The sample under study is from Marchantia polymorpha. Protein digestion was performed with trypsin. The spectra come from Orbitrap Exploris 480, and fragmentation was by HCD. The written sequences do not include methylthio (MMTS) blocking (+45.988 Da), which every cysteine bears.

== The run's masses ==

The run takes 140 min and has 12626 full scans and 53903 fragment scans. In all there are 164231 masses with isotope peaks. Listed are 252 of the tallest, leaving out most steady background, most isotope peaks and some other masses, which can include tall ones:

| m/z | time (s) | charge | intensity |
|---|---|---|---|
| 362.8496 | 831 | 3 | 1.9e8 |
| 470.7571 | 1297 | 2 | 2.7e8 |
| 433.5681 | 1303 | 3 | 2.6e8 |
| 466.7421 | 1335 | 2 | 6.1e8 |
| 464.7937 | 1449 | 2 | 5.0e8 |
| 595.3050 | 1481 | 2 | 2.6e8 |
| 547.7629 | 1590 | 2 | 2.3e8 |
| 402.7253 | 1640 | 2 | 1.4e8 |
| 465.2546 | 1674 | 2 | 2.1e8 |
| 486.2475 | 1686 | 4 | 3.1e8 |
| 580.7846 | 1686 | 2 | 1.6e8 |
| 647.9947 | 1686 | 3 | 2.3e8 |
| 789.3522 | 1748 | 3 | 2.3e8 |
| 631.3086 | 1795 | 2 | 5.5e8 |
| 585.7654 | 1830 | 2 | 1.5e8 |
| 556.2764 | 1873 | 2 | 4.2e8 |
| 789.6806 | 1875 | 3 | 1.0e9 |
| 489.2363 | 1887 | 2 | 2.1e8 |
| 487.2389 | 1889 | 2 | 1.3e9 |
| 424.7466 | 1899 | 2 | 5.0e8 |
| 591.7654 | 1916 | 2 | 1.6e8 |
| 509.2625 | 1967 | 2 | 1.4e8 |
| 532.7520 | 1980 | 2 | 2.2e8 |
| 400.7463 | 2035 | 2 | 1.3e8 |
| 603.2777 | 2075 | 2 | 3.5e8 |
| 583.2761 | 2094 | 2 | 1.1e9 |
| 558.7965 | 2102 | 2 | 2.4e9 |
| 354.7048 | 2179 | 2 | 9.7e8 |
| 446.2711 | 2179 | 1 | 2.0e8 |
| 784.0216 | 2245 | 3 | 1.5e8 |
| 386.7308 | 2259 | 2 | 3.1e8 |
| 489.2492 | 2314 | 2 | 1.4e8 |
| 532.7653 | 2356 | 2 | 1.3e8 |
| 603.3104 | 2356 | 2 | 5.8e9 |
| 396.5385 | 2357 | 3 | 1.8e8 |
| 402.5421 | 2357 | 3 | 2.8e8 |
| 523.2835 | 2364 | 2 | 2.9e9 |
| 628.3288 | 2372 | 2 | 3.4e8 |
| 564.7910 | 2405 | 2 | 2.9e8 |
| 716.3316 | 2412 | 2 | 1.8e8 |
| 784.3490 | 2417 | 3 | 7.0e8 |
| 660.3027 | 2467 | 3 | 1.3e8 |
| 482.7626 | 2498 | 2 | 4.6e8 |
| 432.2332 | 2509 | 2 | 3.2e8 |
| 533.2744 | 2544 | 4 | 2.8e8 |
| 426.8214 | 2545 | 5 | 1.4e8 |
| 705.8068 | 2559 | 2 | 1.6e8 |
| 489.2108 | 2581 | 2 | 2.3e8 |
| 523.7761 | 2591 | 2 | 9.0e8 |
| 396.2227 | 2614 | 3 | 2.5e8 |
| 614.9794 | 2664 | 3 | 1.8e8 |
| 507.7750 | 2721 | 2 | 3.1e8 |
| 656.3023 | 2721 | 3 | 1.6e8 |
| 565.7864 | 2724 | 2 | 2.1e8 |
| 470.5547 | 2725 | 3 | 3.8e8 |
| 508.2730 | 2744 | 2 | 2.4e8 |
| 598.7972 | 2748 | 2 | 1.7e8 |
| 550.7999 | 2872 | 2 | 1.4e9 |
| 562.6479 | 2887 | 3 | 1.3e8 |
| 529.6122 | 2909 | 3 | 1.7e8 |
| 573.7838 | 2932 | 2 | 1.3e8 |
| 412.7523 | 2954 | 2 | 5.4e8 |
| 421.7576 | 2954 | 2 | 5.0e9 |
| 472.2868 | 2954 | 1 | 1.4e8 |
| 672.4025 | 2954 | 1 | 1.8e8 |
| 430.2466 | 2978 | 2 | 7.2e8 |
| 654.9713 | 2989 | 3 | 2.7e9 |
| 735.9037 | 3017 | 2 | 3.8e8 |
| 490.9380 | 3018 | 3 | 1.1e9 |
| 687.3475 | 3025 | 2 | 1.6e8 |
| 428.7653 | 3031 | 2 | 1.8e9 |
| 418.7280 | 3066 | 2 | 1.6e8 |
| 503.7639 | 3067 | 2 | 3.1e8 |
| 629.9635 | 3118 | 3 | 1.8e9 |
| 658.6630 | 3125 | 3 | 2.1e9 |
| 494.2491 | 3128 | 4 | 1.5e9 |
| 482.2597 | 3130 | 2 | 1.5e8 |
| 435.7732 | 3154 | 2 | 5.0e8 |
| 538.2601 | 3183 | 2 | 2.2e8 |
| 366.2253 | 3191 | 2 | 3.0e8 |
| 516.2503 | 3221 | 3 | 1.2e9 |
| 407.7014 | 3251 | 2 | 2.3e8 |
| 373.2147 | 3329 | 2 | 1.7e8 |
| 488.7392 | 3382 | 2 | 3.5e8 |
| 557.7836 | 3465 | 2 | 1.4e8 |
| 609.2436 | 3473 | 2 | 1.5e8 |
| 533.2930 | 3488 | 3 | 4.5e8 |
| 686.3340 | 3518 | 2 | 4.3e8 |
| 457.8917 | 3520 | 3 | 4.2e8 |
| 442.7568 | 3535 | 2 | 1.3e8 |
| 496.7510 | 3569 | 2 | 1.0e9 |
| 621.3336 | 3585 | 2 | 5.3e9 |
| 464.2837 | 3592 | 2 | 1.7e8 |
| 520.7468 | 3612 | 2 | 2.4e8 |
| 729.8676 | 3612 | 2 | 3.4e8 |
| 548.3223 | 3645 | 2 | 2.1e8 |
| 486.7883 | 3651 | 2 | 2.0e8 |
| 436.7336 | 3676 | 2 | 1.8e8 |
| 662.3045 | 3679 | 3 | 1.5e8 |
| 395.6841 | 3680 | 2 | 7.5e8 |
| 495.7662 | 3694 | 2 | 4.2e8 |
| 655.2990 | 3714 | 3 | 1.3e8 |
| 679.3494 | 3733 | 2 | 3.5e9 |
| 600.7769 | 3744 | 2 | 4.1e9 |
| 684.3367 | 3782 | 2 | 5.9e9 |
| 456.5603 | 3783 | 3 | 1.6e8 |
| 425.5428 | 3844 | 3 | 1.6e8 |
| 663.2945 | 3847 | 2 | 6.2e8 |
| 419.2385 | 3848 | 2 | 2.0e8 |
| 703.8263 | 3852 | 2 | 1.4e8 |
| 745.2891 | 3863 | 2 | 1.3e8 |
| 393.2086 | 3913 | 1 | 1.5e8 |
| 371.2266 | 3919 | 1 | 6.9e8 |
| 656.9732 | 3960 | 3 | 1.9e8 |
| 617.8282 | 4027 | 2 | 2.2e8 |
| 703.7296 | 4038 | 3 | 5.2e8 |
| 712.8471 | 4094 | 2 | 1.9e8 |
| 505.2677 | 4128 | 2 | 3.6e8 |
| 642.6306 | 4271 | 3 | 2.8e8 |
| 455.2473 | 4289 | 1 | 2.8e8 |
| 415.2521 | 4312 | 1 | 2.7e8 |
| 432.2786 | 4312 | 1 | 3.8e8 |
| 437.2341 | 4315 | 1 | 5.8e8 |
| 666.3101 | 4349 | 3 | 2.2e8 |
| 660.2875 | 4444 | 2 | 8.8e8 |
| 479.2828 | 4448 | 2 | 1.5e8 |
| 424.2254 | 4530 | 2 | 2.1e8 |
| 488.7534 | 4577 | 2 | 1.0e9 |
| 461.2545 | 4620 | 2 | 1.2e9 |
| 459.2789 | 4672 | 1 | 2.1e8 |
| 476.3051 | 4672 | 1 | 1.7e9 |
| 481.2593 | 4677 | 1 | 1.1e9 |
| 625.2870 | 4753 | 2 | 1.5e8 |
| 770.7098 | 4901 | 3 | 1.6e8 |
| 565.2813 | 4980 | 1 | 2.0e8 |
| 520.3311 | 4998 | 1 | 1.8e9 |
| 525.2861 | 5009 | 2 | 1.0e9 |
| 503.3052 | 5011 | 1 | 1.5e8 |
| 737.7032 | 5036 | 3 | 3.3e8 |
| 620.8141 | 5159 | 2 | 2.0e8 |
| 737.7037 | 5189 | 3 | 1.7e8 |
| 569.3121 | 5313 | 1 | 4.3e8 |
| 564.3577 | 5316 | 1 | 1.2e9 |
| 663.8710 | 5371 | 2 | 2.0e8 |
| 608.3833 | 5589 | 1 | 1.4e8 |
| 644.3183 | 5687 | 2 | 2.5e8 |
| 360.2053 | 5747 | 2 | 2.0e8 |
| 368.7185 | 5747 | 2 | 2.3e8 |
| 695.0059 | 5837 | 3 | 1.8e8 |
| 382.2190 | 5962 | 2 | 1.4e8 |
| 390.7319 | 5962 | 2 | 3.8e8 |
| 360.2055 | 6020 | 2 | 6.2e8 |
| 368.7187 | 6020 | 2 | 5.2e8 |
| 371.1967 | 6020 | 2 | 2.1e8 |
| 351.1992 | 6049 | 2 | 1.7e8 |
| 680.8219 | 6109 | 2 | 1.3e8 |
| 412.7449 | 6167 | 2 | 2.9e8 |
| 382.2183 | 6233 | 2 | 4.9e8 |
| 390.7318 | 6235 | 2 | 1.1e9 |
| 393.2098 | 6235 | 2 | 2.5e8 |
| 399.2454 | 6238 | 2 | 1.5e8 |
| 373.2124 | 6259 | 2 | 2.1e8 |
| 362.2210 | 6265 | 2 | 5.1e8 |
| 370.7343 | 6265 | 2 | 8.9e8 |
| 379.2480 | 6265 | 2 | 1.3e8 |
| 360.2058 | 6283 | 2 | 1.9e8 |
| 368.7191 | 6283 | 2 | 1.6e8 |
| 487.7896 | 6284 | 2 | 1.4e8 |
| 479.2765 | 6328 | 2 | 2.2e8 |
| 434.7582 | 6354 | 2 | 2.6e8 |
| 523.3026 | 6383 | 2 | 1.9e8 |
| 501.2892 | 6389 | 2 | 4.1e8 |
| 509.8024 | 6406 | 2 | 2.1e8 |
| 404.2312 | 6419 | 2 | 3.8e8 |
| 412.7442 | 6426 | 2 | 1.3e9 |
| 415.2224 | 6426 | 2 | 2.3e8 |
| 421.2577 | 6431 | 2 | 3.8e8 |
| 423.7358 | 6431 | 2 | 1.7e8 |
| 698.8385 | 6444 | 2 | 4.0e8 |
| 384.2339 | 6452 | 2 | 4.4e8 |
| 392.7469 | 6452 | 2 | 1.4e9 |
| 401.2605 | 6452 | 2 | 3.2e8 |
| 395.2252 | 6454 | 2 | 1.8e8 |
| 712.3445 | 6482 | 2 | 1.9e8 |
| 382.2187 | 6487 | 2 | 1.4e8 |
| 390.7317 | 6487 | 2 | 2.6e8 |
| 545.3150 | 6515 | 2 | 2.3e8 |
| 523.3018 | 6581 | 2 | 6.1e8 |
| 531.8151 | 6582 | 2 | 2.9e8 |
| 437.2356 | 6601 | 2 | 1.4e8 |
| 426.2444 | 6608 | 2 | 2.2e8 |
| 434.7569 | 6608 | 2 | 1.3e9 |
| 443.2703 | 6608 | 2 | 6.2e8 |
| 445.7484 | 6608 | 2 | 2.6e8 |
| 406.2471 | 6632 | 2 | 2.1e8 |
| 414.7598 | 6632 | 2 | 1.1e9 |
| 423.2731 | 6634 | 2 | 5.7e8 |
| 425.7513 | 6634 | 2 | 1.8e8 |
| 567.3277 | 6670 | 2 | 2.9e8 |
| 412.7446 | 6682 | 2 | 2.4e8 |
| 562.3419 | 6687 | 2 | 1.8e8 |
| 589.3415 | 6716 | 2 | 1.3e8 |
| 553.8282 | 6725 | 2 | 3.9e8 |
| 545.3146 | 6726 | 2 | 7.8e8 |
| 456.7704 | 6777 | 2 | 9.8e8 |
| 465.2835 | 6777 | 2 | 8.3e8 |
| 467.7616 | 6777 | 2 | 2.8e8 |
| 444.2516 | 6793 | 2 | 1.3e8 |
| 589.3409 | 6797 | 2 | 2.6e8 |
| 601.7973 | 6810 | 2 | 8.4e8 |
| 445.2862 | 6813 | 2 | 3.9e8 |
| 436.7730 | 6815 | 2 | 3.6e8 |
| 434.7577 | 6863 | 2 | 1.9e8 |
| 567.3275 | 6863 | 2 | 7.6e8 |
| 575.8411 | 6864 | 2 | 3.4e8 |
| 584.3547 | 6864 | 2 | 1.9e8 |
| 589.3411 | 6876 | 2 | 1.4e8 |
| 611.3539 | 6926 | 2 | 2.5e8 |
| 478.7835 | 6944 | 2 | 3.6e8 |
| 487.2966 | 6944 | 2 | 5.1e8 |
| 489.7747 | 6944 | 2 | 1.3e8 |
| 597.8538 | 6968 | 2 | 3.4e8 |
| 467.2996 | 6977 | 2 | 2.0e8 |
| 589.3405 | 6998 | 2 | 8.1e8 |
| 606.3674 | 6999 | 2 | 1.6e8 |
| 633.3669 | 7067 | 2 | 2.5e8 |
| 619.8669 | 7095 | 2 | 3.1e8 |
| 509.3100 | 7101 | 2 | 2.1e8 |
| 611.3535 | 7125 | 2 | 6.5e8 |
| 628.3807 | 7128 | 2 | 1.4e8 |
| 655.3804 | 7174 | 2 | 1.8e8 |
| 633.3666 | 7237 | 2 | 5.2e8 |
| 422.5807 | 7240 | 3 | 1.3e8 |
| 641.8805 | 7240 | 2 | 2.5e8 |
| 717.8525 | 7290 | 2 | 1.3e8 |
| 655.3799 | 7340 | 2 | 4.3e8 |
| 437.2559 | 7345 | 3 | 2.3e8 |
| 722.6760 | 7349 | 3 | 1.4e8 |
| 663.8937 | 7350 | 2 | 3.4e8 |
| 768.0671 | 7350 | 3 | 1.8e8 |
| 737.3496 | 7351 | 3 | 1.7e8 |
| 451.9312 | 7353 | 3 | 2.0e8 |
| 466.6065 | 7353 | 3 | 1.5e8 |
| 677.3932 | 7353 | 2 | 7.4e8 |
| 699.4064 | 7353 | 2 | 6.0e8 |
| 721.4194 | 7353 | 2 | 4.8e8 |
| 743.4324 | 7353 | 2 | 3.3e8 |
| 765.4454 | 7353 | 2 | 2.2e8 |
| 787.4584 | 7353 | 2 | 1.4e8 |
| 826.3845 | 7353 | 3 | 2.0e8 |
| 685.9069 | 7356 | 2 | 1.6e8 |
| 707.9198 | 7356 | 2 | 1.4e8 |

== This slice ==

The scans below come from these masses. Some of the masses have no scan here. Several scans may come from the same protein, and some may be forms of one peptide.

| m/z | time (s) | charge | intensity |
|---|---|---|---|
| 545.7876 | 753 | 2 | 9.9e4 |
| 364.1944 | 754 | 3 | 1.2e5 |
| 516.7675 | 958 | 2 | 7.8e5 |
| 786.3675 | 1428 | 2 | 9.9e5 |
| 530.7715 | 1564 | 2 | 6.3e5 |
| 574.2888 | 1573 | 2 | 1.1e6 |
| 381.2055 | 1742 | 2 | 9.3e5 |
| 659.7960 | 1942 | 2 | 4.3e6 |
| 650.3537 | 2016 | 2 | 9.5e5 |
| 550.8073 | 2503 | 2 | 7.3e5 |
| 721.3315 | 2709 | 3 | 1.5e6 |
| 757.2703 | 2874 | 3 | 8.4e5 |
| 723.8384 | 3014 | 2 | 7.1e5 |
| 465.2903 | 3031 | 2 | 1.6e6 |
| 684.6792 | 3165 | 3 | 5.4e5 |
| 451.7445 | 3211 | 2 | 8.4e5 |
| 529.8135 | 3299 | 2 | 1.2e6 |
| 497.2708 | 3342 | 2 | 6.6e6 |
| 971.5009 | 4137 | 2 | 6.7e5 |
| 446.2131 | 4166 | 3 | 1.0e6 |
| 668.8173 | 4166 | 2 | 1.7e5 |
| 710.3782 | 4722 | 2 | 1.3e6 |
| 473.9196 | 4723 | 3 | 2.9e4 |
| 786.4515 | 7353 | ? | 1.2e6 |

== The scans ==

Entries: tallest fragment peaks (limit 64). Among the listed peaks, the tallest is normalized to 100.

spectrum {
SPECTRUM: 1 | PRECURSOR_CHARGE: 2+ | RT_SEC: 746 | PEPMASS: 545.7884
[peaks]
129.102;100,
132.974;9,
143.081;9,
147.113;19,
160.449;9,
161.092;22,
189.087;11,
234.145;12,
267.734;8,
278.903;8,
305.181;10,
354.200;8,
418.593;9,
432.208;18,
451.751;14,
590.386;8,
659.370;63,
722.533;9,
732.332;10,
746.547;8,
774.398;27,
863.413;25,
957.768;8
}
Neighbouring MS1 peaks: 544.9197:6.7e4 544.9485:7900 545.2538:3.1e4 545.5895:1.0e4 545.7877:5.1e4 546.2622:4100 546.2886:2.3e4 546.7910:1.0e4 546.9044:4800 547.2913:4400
First choice: STKDPSAVASK
Chance of being right: 0.99
Competing matches: none
From: HTH La-type RNA-binding domain-containing protein (AXG93_3932s1120, A0A176VHF9)
Ions assigned:
129.102 y1-H2O
147.113 y1
161.092 a2
189.087 b2
234.145 y2
305.181 y3
432.208 b4
451.751 y9++
659.370 y7
774.398 y8

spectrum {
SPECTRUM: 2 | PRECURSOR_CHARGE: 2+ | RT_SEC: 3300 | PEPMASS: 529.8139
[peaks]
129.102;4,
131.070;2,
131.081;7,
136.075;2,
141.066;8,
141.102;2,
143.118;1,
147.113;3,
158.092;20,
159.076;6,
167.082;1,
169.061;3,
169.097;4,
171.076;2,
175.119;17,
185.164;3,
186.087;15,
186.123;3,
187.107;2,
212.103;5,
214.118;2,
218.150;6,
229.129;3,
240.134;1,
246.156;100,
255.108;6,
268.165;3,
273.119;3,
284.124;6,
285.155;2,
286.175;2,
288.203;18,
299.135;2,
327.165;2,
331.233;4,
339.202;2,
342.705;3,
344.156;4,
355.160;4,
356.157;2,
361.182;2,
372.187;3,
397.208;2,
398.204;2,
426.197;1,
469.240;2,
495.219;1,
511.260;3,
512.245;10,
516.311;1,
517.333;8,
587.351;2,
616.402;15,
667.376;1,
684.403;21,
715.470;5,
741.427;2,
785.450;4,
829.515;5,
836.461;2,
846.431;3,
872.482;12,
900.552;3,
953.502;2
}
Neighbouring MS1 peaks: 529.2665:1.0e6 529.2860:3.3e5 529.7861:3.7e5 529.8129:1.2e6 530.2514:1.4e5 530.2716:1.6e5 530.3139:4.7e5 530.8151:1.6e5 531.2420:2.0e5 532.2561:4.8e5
First choice: ASANVVSVIAK
Chance of being right: 0.99
Competing matches: none
From: Importin N-terminal domain-containing protein (Mp_1g01470, A0AAF6AKD4)
Ions assigned:
129.102 y1-H2O
131.081 a2
141.066 b2-H2O
147.113 y1
159.076 b2
212.103 b3-H2O
218.150 y2
255.108 internal SAN-H2O
268.165 internal VVS-H2O
273.119 internal SAN
285.155 internal ANV
286.175 internal VVS
331.233 y3
344.156 b4
372.187 internal SANV
426.197 b5-NH3
517.333 y5
616.402 y6
715.470 y7
829.515 y8
900.552 y9

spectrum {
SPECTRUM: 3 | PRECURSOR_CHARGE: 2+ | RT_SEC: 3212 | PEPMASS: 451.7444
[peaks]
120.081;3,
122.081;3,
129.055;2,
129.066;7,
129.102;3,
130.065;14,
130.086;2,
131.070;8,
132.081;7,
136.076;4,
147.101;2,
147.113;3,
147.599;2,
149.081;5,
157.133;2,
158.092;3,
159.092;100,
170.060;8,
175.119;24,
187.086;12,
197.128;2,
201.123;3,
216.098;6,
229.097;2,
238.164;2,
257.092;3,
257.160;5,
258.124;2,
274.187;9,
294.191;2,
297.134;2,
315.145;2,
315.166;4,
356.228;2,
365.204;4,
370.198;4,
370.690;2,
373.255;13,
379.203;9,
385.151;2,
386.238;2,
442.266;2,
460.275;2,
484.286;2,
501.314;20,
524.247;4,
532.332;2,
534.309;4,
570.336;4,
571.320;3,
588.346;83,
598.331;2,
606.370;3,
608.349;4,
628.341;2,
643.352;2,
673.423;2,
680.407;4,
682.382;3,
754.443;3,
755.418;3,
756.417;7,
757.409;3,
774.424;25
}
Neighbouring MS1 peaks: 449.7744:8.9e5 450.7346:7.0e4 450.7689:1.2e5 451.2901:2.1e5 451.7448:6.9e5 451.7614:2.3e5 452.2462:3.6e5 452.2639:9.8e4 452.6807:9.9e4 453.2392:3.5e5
First choice: GAWSQVVR
Chance of being right: 0.99
Competing matches: none
From: HTH La-type RNA-binding domain-containing protein (AXG93_3932s1120, A0A176VHF9)
Ions assigned:
129.066 b2
158.092 y1-NH3
159.092 W immonium
175.119 y1
216.098 internal SQ
257.160 y2-NH3
258.124 internal AW
274.187 y2
297.134 b3-H2O
315.145 b3
315.166 internal SQV
356.228 y3-NH3
373.255 y3
379.203 y6-NH3++
484.286 y4-NH3
501.314 y4
570.336 y5-H2O
571.320 y5-NH3
588.346 y5
756.417 y6-H2O
774.424 y6

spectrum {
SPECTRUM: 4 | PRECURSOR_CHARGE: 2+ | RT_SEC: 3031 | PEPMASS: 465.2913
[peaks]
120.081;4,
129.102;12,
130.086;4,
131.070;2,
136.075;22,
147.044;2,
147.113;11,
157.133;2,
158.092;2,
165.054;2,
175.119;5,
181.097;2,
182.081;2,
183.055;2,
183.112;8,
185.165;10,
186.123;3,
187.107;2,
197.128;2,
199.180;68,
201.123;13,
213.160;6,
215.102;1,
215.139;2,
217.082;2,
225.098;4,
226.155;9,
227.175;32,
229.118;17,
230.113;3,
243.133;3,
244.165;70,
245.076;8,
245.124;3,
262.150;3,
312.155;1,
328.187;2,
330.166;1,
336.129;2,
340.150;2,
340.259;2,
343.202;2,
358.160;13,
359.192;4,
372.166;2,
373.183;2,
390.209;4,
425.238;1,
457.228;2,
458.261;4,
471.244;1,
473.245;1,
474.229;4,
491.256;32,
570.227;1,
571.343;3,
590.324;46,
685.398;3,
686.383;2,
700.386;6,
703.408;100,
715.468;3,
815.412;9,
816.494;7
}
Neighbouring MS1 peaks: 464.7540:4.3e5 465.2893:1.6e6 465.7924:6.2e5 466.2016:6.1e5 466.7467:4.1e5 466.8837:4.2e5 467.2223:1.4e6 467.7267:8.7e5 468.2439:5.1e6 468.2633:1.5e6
First choice: LIIVTQSR
Chance of being right: 0.99
Competing matches: none
From: HTH La-type RNA-binding domain-containing protein (AXG93_3932s1120, A0A176VHF9)
Ions assigned:
158.092 y1-NH3
175.119 y1
183.112 internal VT-H2O
185.165 internal IV-CO
199.180 a2
201.123 internal VT
213.160 internal IV
227.175 b2
230.113 internal TQ
245.124 y2-NH3
262.150 y2
340.259 b3
343.202 y6-H2O++
373.183 y3-NH3
390.209 y3
473.245 y4-H2O
474.229 y4-NH3
491.256 y4
590.324 y5
685.398 y6-H2O
686.383 y6-NH3
703.408 y6
816.494 y7
Probably mixed in: LDELVDPK, 2+, precursor 464.75. Ions: y1 147.113, b2 229.118, y2 244.165, b3 358.160, y3 359.192, y4 458.261, b4 471.244, y5 571.343, y6 700.386, y7 815.412

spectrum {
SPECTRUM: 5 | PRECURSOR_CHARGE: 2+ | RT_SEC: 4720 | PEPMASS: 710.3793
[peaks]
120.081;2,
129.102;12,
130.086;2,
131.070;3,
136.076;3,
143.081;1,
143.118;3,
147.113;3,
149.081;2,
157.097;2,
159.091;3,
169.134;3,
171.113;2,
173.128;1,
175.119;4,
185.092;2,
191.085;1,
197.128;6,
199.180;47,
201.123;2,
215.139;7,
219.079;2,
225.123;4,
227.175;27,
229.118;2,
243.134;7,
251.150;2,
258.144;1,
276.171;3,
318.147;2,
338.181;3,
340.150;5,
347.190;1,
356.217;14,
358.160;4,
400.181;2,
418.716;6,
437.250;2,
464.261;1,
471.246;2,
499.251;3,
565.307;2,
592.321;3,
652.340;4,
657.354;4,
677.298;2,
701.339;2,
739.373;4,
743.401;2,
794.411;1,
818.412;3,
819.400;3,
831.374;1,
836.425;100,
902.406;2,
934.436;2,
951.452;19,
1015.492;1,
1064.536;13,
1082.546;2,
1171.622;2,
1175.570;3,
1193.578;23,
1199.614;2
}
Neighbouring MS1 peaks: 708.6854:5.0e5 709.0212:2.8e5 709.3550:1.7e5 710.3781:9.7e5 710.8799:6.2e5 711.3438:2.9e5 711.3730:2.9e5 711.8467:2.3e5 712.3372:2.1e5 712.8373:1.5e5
First choice: LIELDPSSQVYR
Chance of being right: 0.99
Competing matches: none
From: Uncharacterized protein (AXG93_285s1480, A0A176VRK3)
Ions assigned:
136.076 Y immonium
157.097 internal PS-CO
175.119 y1
185.092 internal PS
199.180 a2
201.123 internal LD-CO
215.139 internal IE-CO
225.123 internal IE-H2O
227.175 b2
229.118 internal LD
243.134 internal IE
338.181 y2
340.150 internal ELD-H2O
356.217 b3
358.160 internal ELD
400.181 internal PSSQ
418.716 y7++
437.250 y3
471.246 internal IELD
499.251 internal PSSQV
565.307 y4
652.340 y5
739.373 y6
818.412 y7-H2O
819.400 y7-NH3
836.425 y7
951.452 y8
1064.536 y9
1175.570 y10-H2O
1193.578 y10

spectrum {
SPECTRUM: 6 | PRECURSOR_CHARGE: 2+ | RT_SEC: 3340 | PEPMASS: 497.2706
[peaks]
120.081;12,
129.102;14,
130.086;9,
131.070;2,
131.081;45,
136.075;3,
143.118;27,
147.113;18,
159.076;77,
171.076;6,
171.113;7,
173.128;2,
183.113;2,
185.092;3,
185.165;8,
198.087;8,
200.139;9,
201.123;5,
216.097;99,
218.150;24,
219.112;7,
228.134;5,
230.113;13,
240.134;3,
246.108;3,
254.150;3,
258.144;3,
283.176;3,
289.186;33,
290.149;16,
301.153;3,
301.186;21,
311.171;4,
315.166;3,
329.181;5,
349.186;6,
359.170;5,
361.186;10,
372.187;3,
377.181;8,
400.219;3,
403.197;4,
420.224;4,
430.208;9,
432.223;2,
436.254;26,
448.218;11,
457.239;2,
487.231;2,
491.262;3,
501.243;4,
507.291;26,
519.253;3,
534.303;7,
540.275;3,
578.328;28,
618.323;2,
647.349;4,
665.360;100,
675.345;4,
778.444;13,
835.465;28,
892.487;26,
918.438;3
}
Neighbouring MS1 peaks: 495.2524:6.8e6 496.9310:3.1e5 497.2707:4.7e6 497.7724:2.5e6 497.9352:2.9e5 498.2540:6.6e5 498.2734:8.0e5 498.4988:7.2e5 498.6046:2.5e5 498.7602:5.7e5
First choice: TGGLSAAFAAK
Chance of being right: 0.99
Competing matches: none
From: HTH La-type RNA-binding domain-containing protein (AXG93_3932s1120, A0A176VHF9)
Ions assigned:
120.081 F immonium
129.102 y1-H2O
130.086 y1-NH3
131.081 a2
143.118 internal GL-CO
147.113 y1
159.076 b2
171.113 internal GL
198.087 b3-H2O
200.139 y2-H2O
201.123 y2-NH3
216.097 b3
218.150 y2
219.112 internal AF
228.134 internal GGL
230.113 internal SAA
240.134 internal GLS-H2O
254.150 y5++
258.144 internal GLS
289.186 y3
290.149 internal AAF
301.186 a4
311.171 b4-H2O
315.166 internal GGLS
329.181 b4
361.186 internal AAFA
377.181 internal SAAF
436.254 y4
507.291 y5
540.275 b7-H2O
578.328 y6
647.349 y7-H2O
665.360 y7
778.444 y8
835.465 y9
892.487 y10

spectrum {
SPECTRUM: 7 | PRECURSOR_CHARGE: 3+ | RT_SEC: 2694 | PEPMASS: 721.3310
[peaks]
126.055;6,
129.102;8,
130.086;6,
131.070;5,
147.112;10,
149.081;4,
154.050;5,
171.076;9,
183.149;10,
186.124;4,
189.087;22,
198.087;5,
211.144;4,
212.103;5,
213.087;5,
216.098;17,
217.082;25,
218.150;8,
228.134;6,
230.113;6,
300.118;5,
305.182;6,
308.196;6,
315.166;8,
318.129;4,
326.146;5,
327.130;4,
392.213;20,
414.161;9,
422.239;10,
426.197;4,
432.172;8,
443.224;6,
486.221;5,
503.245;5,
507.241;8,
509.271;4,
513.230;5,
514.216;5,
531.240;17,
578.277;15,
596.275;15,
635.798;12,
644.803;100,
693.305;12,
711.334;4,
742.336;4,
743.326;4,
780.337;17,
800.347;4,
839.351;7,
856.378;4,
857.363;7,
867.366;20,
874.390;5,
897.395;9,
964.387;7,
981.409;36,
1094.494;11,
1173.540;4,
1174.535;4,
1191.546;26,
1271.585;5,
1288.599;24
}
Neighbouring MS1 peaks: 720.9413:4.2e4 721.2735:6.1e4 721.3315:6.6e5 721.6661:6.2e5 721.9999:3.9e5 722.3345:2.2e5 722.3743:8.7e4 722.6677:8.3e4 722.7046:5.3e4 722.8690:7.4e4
First choice: SETNVQTNPPLNSSDADSSAK
Chance of being right: 0.99
Competing matches: none
From: HTH La-type RNA-binding domain-containing protein (AXG93_3932s1120, A0A176VHF9)
Ions assigned:
129.102 y1-H2O
130.086 y1-NH3
147.112 y1
183.149 internal PL-CO
189.087 a2
198.087 internal TN-H2O
211.144 internal PL
212.103 internal NP
216.098 internal TN
217.082 b2
218.150 y2
228.134 internal VQ
230.113 internal QT
300.118 b3-H2O
305.182 y3
308.196 internal PPL
315.166 internal TNV
318.129 b3
392.213 y4
414.161 b4-H2O
422.239 internal NPPL
432.172 b4
443.224 internal TNVQ
503.245 a5
507.241 y5
509.271 internal PPLNS
513.230 b5-H2O
514.216 b5-NH3
531.240 b5
578.277 y6
596.275 y12++
635.798 y13-H2O++
644.803 y13++
693.305 y7
742.336 b7-H2O
743.326 b7-NH3
780.337 y8
856.378 b8-H2O
857.363 b8-NH3
867.366 y9
874.390 b8
964.387 y10-NH3
981.409 y10
1094.494 y11
1173.540 y12-H2O
1174.535 y12-H2O isotope
1191.546 y12
1288.599 y13

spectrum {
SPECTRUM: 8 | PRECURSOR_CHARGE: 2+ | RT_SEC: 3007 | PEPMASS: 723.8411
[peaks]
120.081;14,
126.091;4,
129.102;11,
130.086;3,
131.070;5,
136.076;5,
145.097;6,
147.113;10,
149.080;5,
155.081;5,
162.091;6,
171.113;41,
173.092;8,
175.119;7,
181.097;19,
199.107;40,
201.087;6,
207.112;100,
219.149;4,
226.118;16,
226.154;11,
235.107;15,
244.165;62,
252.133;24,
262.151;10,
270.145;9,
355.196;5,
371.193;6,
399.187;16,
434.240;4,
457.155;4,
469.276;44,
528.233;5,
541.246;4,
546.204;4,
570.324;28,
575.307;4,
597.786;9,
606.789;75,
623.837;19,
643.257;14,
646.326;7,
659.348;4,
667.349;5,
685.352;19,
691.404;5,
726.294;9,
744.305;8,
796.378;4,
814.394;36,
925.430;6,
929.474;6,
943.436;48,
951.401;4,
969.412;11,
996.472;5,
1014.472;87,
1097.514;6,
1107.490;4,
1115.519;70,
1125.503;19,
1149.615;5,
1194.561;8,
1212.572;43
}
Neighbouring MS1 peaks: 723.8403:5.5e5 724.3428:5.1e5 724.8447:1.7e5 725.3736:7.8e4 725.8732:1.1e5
First choice: SFPTAEEDTPQPK
Chance of being right: 0.99
Competing matches: none
From: Uncharacterized protein (AXG93_285s1480, A0A176VRK3)
Ions assigned:
120.081 F immonium
129.102 y1-H2O
130.086 y1-NH3
145.097 internal TA-CO
147.113 y1
155.081 internal TA-H2O
171.113 internal PT-CO
173.092 internal TA
181.097 internal PT-H2O
199.107 internal PT
201.087 internal AE
207.112 a2
226.118 internal PQ
226.154 y2-H2O
235.107 b2
244.165 y2
252.133 internal PTA-H2O
270.145 internal PTA
355.196 y3-NH3
399.187 y7-NH3++
469.276 y4
570.324 y5
597.786 y11-H2O++
606.789 y11++
643.257 internal PTAEED
685.352 y6
796.378 y7-H2O
814.394 y7
925.430 y8-H2O
943.436 y8
1014.472 y9
1097.514 y10-H2O
1115.519 y10
1194.561 y11-H2O
1212.572 y11

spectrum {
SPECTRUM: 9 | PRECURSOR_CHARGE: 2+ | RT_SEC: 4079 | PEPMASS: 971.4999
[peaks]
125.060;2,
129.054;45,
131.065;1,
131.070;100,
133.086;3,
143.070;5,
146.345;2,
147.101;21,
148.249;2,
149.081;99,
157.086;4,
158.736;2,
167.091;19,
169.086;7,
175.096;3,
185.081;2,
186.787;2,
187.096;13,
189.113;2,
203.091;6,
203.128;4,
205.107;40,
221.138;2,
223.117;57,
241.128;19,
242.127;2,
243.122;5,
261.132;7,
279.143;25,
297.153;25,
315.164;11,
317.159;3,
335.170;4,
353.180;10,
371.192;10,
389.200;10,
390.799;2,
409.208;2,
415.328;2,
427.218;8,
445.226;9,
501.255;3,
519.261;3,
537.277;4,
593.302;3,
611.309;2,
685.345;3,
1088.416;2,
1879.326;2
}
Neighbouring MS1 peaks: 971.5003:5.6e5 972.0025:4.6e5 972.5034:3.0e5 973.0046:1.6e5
First choice: unknown

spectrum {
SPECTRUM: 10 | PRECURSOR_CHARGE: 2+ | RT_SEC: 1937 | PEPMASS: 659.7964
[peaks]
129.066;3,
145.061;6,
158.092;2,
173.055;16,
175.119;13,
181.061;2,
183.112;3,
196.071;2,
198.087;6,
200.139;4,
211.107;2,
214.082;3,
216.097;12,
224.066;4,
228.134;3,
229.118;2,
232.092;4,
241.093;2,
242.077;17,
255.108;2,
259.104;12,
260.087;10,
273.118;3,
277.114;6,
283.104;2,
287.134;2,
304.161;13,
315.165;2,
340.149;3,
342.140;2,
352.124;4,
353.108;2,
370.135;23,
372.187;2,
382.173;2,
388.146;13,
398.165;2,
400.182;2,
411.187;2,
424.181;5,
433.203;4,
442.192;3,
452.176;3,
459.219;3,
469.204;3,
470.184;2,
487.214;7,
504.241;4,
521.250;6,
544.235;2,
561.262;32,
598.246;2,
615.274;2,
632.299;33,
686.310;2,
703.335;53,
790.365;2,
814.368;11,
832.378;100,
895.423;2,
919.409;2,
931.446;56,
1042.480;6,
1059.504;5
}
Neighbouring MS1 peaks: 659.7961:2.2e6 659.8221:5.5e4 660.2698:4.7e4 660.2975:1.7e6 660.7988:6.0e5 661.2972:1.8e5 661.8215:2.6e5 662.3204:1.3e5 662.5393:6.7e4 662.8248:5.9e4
First choice: DGSQVEAAGAEER
Chance of being right: 0.99
Competing matches: none
From: HTH La-type RNA-binding domain-containing protein (AXG93_3932s1120, A0A176VHF9)
Ions assigned:
129.066 internal AG
145.061 a2
158.092 y1-NH3
173.055 b2
175.119 y1
198.087 internal SQ-H2O
200.139 internal QV-CO
211.107 internal VE-H2O
216.097 internal SQ
228.134 internal QV
229.118 internal VE
232.092 a3
242.077 b3-H2O
255.108 internal GSQ-H2O
260.087 b3
273.118 internal GSQ
287.134 y2-NH3
304.161 y2
315.165 internal SQV
370.135 b4-H2O
372.187 internal GSQV
388.146 b4
433.203 y3
459.219 a5
469.204 b5-H2O
470.184 b5-NH3
487.214 b5
504.241 y4
521.250 y10-H2O++
544.235 y5-NH3
561.262 y5
598.246 b6-H2O
615.274 y6-NH3
632.299 y6
686.310 y7-NH3
703.335 y7
814.368 y8-H2O
832.378 y8
931.446 y9
1042.480 y10-NH3
1059.504 y10

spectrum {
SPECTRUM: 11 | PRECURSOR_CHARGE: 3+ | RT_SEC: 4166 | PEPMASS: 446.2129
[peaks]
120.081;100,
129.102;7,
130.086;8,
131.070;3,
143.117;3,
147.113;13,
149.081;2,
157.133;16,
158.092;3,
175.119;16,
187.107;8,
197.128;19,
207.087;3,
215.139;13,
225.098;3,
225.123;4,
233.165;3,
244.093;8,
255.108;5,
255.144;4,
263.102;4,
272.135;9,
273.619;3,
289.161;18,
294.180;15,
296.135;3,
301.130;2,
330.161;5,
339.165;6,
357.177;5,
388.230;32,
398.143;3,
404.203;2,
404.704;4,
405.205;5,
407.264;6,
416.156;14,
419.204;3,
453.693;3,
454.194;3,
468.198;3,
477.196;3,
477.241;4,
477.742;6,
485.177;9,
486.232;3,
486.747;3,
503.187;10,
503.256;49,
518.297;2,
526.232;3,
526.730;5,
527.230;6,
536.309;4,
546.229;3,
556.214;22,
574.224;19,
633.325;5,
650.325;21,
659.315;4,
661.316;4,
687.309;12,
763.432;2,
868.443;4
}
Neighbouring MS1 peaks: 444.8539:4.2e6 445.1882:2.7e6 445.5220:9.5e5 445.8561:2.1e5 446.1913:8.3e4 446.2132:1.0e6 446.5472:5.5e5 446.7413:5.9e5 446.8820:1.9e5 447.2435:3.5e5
First choice: DYHSALFDVNR
Chance of being right: 0.99
Competing matches: none
From: Uncharacterized protein (AXG93_285s1480, A0A176VRK3)
Ions assigned:
120.081 F immonium
158.092 y1-NH3
175.119 y1
207.087 internal HS-H2O
225.098 internal HS
263.102 internal FD
272.135 y2-NH3
289.161 y2
296.135 internal HSA
301.130 internal YH
388.230 y3
398.143 b3-H2O
416.156 b3
485.177 b4-H2O
486.232 y4-NH3
503.187 b4
503.256 y4
546.229 a5
556.214 b5-H2O
574.224 b5
650.325 y5
659.315 a6
687.309 b6

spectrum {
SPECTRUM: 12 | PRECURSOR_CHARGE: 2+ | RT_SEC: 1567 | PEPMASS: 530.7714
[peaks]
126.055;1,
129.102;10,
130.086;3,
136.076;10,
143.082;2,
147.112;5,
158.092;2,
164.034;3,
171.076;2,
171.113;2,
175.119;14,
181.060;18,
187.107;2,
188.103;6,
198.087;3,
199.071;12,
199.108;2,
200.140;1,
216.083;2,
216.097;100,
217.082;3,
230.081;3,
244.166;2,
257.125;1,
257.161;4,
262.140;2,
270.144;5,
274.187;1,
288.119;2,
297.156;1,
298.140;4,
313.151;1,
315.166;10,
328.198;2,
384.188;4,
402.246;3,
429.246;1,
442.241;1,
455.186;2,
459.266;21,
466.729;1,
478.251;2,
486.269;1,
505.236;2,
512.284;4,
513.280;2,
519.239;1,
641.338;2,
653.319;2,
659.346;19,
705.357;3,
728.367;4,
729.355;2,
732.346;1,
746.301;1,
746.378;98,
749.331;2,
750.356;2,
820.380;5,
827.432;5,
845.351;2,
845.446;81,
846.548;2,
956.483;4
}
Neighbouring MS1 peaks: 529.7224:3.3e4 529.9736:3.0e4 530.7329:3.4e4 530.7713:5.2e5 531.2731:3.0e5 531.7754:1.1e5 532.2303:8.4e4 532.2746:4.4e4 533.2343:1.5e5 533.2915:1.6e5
First choice: SQVSEAGGAVR
Chance of being right: 0.99
Competing matches: none
From: HTH La-type RNA-binding domain-containing protein (AXG93_3932s1120, A0A176VHF9)
Ions assigned:
158.092 y1-NH3
171.113 internal AV
175.119 y1
187.107 internal VS
188.103 a2
198.087 b2-H2O
199.071 b2-NH3
216.097 b2
217.082 internal SE
257.125 internal AGGA
257.161 y2-NH3
274.187 y2
288.119 internal SEA
297.156 b3-H2O
298.140 b3-NH3
315.166 b3
328.198 y3-NH3
384.188 b4-H2O
402.246 y4
442.241 y5-NH3
459.266 y5
478.251 y10-H2O++
513.280 y6-NH3
641.338 y7-H2O
659.346 y7
728.367 y8-H2O
729.355 y8-NH3
746.378 y8
827.432 y9-H2O
845.446 y9
956.483 y10-NH3

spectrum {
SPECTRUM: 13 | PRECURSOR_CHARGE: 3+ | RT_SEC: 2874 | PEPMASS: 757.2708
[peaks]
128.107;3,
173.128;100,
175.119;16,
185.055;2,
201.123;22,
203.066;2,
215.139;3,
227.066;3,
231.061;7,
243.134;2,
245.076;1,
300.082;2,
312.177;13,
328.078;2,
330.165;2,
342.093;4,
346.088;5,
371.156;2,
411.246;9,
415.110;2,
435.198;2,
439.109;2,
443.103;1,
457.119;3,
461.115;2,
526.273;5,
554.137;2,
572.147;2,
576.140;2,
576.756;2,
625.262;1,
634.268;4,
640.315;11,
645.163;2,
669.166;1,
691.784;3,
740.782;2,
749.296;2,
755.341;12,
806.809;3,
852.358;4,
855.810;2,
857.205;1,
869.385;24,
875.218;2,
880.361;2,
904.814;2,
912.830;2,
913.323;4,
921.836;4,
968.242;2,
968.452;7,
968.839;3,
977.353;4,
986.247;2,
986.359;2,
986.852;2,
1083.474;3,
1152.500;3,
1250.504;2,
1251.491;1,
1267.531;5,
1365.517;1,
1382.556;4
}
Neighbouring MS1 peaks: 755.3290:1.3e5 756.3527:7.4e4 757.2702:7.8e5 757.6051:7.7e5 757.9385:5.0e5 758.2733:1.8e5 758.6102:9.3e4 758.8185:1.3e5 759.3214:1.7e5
First choice: SLEDDDDDDS(ph)DVNDNDVHR
Chance of being right: 0.99
Competing matches: none
From: HTH La-type RNA-binding domain-containing protein (AXG93_3932s1120, A0A176VHF9)
Ions assigned:
173.128 a2
175.119 y1
201.123 b2
203.066 internal DD-CO
215.139 internal LE-CO
227.066 internal ED-H2O
231.061 internal DD
243.134 internal LE
245.076 internal ED
312.177 y2
330.165 b3
346.088 internal DDD
411.246 y3
435.198 y7++
461.115 internal DDDD
526.273 y4
576.756 y10-H3PO4++
634.268 y11-H3PO4++
640.315 y5
691.784 y12-H3PO4++
749.296 y13-H3PO4++
755.341 y6
806.809 y14-H3PO4++
852.358 y7-NH3
869.385 y7
921.836 y16-H3PO4++
968.452 y8
986.359 y17-H3PO4++
986.852 y17-H3PO4++ isotope
1083.474 y9
1152.500 y10-H3PO4
1267.531 y11-H3PO4
1365.517 y11
1382.556 y12-H3PO4

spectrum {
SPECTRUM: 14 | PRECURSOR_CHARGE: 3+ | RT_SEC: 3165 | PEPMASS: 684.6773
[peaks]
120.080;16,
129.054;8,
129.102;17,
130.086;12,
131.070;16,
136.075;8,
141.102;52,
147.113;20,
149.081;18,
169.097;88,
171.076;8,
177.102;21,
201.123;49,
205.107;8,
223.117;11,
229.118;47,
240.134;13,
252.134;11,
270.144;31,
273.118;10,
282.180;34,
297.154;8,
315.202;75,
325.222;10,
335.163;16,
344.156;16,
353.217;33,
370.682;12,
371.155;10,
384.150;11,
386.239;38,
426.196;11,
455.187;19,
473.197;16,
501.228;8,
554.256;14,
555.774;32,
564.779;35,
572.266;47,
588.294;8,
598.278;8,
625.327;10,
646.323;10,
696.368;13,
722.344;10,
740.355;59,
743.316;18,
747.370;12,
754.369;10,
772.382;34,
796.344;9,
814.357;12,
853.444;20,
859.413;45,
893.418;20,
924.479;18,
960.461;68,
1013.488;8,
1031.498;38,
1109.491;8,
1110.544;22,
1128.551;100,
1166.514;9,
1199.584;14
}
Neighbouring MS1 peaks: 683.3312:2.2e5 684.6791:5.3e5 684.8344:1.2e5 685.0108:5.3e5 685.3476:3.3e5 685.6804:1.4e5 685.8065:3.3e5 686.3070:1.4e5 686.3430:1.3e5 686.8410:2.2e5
First choice: VESGGAAPALAPATSSPSDAPAK
Chance of being right: 0.99
Competing matches: none
From: HTH La-type RNA-binding domain-containing protein (AXG93_3932s1120, A0A176VHF9)
Ions assigned:
129.102 y1-H2O
130.086 y1-NH3
141.102 internal AP-CO
147.113 y1
169.097 internal AP
201.123 a2
229.118 b2
240.134 internal AAP
252.134 internal PAT-H2O
270.144 internal PAT
273.118 internal SGGA
282.180 internal PAL
297.154 internal GAAP
315.202 y3
353.217 internal APAL
371.155 internal PSDA
386.239 y4
501.228 b6
554.256 b7-H2O
555.774 y12-H2O++
564.779 y12++
572.266 b7
588.294 y6
722.344 b9-H2O
740.355 b9
754.369 y8-H2O
772.382 y8
853.444 b10
859.413 y9
924.479 b11
960.461 y10
1013.488 y11-H2O
1031.498 y11
1110.544 y12-H2O
1128.551 y12
1199.584 y13

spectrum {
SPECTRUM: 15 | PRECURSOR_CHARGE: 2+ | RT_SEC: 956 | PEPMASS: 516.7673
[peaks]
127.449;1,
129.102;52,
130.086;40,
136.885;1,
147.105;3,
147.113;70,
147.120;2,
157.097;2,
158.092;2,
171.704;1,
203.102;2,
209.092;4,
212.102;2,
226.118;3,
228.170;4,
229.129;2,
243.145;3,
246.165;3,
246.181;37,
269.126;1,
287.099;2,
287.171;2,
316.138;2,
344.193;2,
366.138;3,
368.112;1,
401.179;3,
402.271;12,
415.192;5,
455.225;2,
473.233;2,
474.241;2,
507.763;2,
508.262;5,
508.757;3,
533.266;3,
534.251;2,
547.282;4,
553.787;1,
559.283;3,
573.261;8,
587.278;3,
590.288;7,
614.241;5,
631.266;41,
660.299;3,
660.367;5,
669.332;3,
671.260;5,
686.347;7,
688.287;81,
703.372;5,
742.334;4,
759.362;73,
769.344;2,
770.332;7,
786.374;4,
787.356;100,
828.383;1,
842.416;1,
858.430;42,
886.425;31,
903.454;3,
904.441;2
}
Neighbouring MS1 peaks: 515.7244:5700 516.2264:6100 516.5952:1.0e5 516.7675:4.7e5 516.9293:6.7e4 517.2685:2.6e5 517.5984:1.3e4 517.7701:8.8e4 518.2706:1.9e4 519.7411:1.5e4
First choice: unknown

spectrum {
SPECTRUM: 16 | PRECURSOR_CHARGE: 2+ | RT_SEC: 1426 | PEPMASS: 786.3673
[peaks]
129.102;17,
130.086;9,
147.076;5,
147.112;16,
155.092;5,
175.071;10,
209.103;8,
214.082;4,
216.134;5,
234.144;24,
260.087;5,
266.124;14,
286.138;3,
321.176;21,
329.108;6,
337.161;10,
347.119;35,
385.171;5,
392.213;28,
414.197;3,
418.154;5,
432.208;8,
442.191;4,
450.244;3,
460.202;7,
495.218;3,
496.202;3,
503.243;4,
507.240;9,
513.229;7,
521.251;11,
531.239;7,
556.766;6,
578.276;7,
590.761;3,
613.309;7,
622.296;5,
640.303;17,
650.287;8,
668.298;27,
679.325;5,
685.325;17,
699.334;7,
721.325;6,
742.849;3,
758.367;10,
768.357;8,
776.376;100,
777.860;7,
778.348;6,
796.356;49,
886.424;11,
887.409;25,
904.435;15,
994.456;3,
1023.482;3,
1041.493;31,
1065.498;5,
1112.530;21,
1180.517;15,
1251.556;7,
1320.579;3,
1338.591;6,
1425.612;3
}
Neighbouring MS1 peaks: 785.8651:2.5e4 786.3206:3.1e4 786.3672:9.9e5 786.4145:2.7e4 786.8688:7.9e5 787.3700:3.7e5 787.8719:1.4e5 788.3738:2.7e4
First choice: SSGDIAHQPTADASSK
Chance of being right: 0.99
Competing matches: none
From: HTH La-type RNA-binding domain-containing protein (AXG93_3932s1120, A0A176VHF9)
Ions assigned:
129.102 y1-H2O
130.086 y1-NH3
147.076 a2
147.112 y1
175.071 b2
209.103 internal AH
214.082 b3-H2O
216.134 y2-H2O
234.144 y2
260.087 internal SGD
266.124 internal HQ
286.138 internal GDI
321.176 y3
329.108 b4-H2O
337.161 internal AHQ
347.119 b4
385.171 internal PTAD
392.213 y4
432.208 a5
442.191 b5-H2O
450.244 internal IAHQ
460.202 b5
503.243 a6
507.240 y5
513.229 b6-H2O
521.251 y10++
531.239 b6
556.766 y11++
578.276 y6
590.761 b12++
613.309 y12++
640.303 a7
650.287 b7-H2O
668.298 b7
679.325 y7
699.334 y14++
742.849 y15++
758.367 y8-H2O
768.357 a8
776.376 y8
777.860 p-NH3++
778.348 b8-H2O
796.356 b8
886.424 y9-H2O
887.409 y9-NH3
904.435 y9
994.456 b10
1023.482 y10-H2O
1041.493 y10
1065.498 b11
1112.530 y11
1180.517 b12
1251.556 b13
1320.579 b14-H2O
1338.591 b14
1425.612 b15

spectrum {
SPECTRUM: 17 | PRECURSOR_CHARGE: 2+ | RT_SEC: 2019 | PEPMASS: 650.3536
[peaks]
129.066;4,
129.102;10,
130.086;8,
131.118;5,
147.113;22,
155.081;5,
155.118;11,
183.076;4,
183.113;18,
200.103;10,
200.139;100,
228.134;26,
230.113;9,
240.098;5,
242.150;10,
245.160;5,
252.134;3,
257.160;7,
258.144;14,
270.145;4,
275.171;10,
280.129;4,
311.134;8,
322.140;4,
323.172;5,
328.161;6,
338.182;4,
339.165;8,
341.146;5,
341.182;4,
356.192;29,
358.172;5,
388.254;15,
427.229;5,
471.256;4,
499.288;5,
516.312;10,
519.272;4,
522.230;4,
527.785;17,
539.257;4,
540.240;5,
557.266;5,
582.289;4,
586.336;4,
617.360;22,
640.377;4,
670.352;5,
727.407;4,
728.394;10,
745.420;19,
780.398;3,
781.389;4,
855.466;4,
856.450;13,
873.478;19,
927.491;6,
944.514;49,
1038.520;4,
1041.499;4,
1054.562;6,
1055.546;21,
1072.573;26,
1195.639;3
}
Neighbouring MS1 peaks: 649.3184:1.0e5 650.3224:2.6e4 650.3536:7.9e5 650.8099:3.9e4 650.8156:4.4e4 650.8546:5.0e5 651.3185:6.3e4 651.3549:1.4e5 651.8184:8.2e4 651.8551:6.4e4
First choice: NLQAQQTQLQK
Chance of being right: 0.99
Competing matches: none
From: Rho-GAP domain-containing protein (AXG93_4510s1030, A0A176WE20)
Ions assigned:
129.102 y1-H2O
130.086 y1-NH3
147.113 y1
200.103 internal QA
200.139 a2
228.134 b2
230.113 internal QT
242.150 internal LQ
257.160 y2-H2O
258.144 y2-NH3
275.171 y2
328.161 internal QAQ
338.182 b3-H2O
339.165 b3-NH3
356.192 b3
358.172 internal QQT
388.254 y3
427.229 b4
471.256 internal QTQL
499.288 y4-NH3
516.312 y4
527.785 y9-H2O++
617.360 y5
727.407 y6-H2O
728.394 y6-NH3
745.420 y6
855.466 y7-H2O
856.450 y7-NH3
873.478 y7
927.491 y8-NH3
944.514 y8
1054.562 y9-H2O
1055.546 y9-NH3
1072.573 y9

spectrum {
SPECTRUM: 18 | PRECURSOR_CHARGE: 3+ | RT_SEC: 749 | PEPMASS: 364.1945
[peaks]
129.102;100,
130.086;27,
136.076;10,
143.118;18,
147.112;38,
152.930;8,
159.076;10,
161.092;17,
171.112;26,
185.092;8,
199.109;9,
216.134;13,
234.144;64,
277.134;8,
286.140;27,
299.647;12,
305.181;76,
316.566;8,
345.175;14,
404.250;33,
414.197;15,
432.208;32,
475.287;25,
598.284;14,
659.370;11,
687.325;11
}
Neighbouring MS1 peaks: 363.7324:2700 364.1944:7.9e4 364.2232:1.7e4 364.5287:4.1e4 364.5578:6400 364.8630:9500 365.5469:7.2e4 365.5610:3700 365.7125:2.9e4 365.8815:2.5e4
Same neutral mass as scan 1, in a different charge state and at about the same time. The peaks in common include scan 1's b4, y1, y2, y3 and y7.
First choice: STKDPSAVASK
Chance of being right: 0.99
Competing matches: none
From: HTH La-type RNA-binding domain-containing protein (AXG93_3932s1120, A0A176VHF9)
Ions assigned:
129.102 y1-H2O
130.086 y1-NH3
143.118 internal AV-CO
147.112 y1
159.076 internal SA
161.092 a2
171.112 internal AV
185.092 internal PS
216.134 y2-H2O
234.144 y2
299.647 b6-H2O++
305.181 y3
345.175 internal TKD
404.250 y4
414.197 b4-H2O
432.208 b4
475.287 y5
598.284 b6-H2O
659.370 y7
687.325 b7

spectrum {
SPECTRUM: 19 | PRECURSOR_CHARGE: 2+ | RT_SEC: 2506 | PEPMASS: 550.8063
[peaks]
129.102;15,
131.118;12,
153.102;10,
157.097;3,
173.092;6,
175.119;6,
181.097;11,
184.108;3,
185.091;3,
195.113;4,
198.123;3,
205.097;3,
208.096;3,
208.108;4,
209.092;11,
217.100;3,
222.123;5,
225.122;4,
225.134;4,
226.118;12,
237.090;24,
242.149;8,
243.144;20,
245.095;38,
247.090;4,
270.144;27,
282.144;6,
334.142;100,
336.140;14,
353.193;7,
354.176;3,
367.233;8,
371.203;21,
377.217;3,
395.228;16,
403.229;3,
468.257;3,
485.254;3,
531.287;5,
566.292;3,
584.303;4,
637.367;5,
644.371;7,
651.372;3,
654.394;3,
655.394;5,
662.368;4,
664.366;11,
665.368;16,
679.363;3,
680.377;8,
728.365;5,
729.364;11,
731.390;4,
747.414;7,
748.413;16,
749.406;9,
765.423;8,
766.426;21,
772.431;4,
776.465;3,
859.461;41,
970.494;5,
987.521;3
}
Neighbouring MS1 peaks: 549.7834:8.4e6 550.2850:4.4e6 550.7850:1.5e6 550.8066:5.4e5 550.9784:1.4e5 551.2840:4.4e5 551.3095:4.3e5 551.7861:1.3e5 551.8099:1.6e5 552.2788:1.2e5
First choice: LQSQLQVER
Chance of being right: 0.99
Competing matches: none
From: Rho-GAP domain-containing protein (AXG93_4510s1030, A0A176WE20)
Ions assigned:
175.119 y1
225.122 b2-NH3
242.149 b2
403.229 y3
485.254 y8-H2O++
531.287 y4
644.371 y5
680.377 b6-H2O
772.431 y6
859.461 y7
970.494 y8-NH3
987.521 y8
Probably mixed in: NKQPPSIPM(ox)A, 2+, precursor 549.78. Ions: y2 237.090, b2 243.144, y3 334.142, b3 371.203, b4 468.257, y7 728.365, b7 765.423

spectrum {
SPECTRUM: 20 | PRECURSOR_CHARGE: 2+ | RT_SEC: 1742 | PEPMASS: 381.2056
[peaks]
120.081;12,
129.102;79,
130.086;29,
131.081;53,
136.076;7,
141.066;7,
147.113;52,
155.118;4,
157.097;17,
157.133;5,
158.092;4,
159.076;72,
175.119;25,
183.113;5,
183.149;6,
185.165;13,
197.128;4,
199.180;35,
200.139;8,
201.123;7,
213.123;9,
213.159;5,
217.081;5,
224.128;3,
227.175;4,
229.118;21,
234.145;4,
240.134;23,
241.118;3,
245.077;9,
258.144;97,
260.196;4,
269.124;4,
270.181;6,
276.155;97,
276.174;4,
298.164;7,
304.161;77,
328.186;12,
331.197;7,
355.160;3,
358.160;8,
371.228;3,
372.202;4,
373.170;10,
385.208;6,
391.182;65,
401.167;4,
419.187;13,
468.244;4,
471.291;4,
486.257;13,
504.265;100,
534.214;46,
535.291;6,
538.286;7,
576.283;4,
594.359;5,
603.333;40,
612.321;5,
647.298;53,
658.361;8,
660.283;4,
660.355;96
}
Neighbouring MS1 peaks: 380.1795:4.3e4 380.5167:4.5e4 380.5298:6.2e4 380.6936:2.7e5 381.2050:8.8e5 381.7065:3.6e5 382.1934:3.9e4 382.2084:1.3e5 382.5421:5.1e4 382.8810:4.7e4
First choice: TGVLDEK
Chance of being right: 0.99
Competing matches: none
From: Importin N-terminal domain-containing protein (Mp_1g01470, A0AAF6AKD4)
Ions assigned:
129.102 y1-H2O
130.086 y1-NH3
131.081 a2
141.066 b2-H2O
147.113 y1
157.097 internal GV
159.076 b2
185.165 internal VL-CO
201.123 internal LD-CO
213.159 internal VL
217.081 internal DE-CO
229.118 internal LD
240.134 b3-H2O
245.077 internal DE
258.144 b3
270.181 internal GVL
276.155 y2
328.186 internal VLD
358.160 internal LDE
371.228 b4
372.202 p-H2O++
373.170 y3-H2O
385.208 internal GVLD
391.182 y3
468.244 b5-H2O
486.257 b5
504.265 y4
603.333 y5
660.355 y6

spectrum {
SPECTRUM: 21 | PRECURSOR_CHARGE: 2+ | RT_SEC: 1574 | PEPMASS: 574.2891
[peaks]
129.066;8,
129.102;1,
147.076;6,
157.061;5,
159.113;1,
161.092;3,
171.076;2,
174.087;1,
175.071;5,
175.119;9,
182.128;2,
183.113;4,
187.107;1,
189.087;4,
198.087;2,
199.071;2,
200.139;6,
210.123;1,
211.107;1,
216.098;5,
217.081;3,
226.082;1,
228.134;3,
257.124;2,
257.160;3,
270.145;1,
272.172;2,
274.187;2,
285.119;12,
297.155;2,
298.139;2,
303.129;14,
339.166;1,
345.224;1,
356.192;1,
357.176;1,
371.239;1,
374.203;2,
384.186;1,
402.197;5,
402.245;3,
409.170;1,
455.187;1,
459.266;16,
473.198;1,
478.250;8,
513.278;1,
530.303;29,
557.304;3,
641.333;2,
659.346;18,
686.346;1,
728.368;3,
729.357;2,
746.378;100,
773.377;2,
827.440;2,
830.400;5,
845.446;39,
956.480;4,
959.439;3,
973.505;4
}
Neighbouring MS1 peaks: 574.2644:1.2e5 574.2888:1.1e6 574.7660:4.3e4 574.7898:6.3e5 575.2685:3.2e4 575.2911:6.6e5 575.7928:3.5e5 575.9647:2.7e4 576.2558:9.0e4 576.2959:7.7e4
Relative to scan 12, this peptide measures about 87.04 Da heavier. The peaks in common include that scan's y1, y2, y4, y5, y7, y8 and y9. Shifted by that mass: that scan's b2 to 303.129 (b3 here), b3 to 402.197 (b4 here).
First choice: SSQVSEAGGAVR
Chance of being right: 0.99
Competing matches: none
From: HTH La-type RNA-binding domain-containing protein (AXG93_3932s1120, A0A176VHF9)
Ions assigned:
129.066 internal AG
147.076 a2
157.061 b2-H2O
159.113 internal VS-CO
175.071 b2
175.119 y1
187.107 internal VS
189.087 internal SE-CO
198.087 internal SQ-H2O
199.071 internal SE-H2O
200.139 internal QV-CO
216.098 internal SQ
217.081 internal SE
228.134 internal QV
257.124 internal AGGA
257.160 y2-NH3
274.187 y2
285.119 b3-H2O
303.129 b3
345.224 y3
374.203 a4
384.186 b4-H2O
402.197 b4
402.245 y4
459.266 y5
478.250 y10-H2O++
513.278 y6-NH3
530.303 y6
641.333 y7-H2O
659.346 y7
728.368 y8-H2O
729.357 y8-NH3
746.378 y8
827.440 y9-H2O
845.446 y9
956.480 y10-NH3
973.505 y10

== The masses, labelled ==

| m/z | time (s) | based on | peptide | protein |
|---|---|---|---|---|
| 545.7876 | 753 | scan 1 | STKDPSAVASK | HTH La-type RNA-binding domain-containing protein (A0A176VHF9) |
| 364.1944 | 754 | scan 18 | STKDPSAVASK | HTH La-type RNA-binding domain-containing protein (A0A176VHF9) |
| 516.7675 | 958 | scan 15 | unknown | - |
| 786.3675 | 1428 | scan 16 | SSGDIAHQPTADASSK | HTH La-type RNA-binding domain-containing protein (A0A176VHF9) |
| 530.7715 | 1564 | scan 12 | SQVSEAGGAVR | HTH La-type RNA-binding domain-containing protein (A0A176VHF9) |
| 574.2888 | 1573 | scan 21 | SSQVSEAGGAVR | HTH La-type RNA-binding domain-containing protein (A0A176VHF9) |
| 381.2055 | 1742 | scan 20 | TGVLDEK | Importin N-terminal domain-containing protein (A0AAF6AKD4) |
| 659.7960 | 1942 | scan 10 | DGSQVEAAGAEER | HTH La-type RNA-binding domain-containing protein (A0A176VHF9) |
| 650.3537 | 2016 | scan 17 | NLQAQQTQLQK | Rho-GAP domain-containing protein (A0A176WE20) |
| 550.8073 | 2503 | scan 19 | LQSQLQVER | Rho-GAP domain-containing protein (A0A176WE20) |
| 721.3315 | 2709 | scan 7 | SETNVQTNPPLNSSDADSSAK | HTH La-type RNA-binding domain-containing protein (A0A176VHF9) |
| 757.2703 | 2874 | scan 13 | SLEDDDDDDS(ph)DVNDNDVHR | HTH La-type RNA-binding domain-containing protein (A0A176VHF9) |
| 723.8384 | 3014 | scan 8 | SFPTAEEDTPQPK | Uncharacterized protein (A0A176VRK3) |
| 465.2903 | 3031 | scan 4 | LIIVTQSR | HTH La-type RNA-binding domain-containing protein (A0A176VHF9) |
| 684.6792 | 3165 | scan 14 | VESGGAAPALAPATSSPSDAPAK | HTH La-type RNA-binding domain-containing protein (A0A176VHF9) |
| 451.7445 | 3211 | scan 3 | GAWSQVVR | HTH La-type RNA-binding domain-containing protein (A0A176VHF9) |
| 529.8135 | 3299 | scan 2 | ASANVVSVIAK | Importin N-terminal domain-containing protein (A0AAF6AKD4) |
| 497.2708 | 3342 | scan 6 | TGGLSAAFAAK | HTH La-type RNA-binding domain-containing protein (A0A176VHF9) |
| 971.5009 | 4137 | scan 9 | unknown | - |
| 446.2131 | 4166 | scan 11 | DYHSALFDVNR | Uncharacterized protein (A0A176VRK3) |
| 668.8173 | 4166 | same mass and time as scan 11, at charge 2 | DYHSALFDVNR | Uncharacterized protein (A0A176VRK3) |
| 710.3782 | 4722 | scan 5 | LIELDPSSQVYR | Uncharacterized protein (A0A176VRK3) |
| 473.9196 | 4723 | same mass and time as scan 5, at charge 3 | LIELDPSSQVYR | Uncharacterized protein (A0A176VRK3) |
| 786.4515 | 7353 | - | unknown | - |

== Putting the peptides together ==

- Scans 1, 3, 4, 6, 7, 10, 12, 13, 14, 16, 18 and 21: 11 peptides of HTH La-type RNA-binding domain-containing protein (AXG93_3932s1120, A0A176VHF9). These scans cover residues 76-83, 186-221, 604-640, 723-734, 805-815 and 837-874 of its 1289 residues.
- Scans 2 and 20: 2 peptides of Importin N-terminal domain-containing protein (Mp_1g01470, A0AAF6AKD4). These scans cover residues 97-107 and 642-648 of its 1053 residues.
- Scans 5, 8 and 11: 3 peptides of Uncharacterized protein (AXG93_285s1480, A0A176VRK3). These scans cover residues 90-112 and 160-172 of its 223 residues.
- Scans 17 and 19: 2 peptides of Rho-GAP domain-containing protein (AXG93_4510s1030, A0A176WE20). These scans cover residues 595-603 and 681-691 of its 909 residues.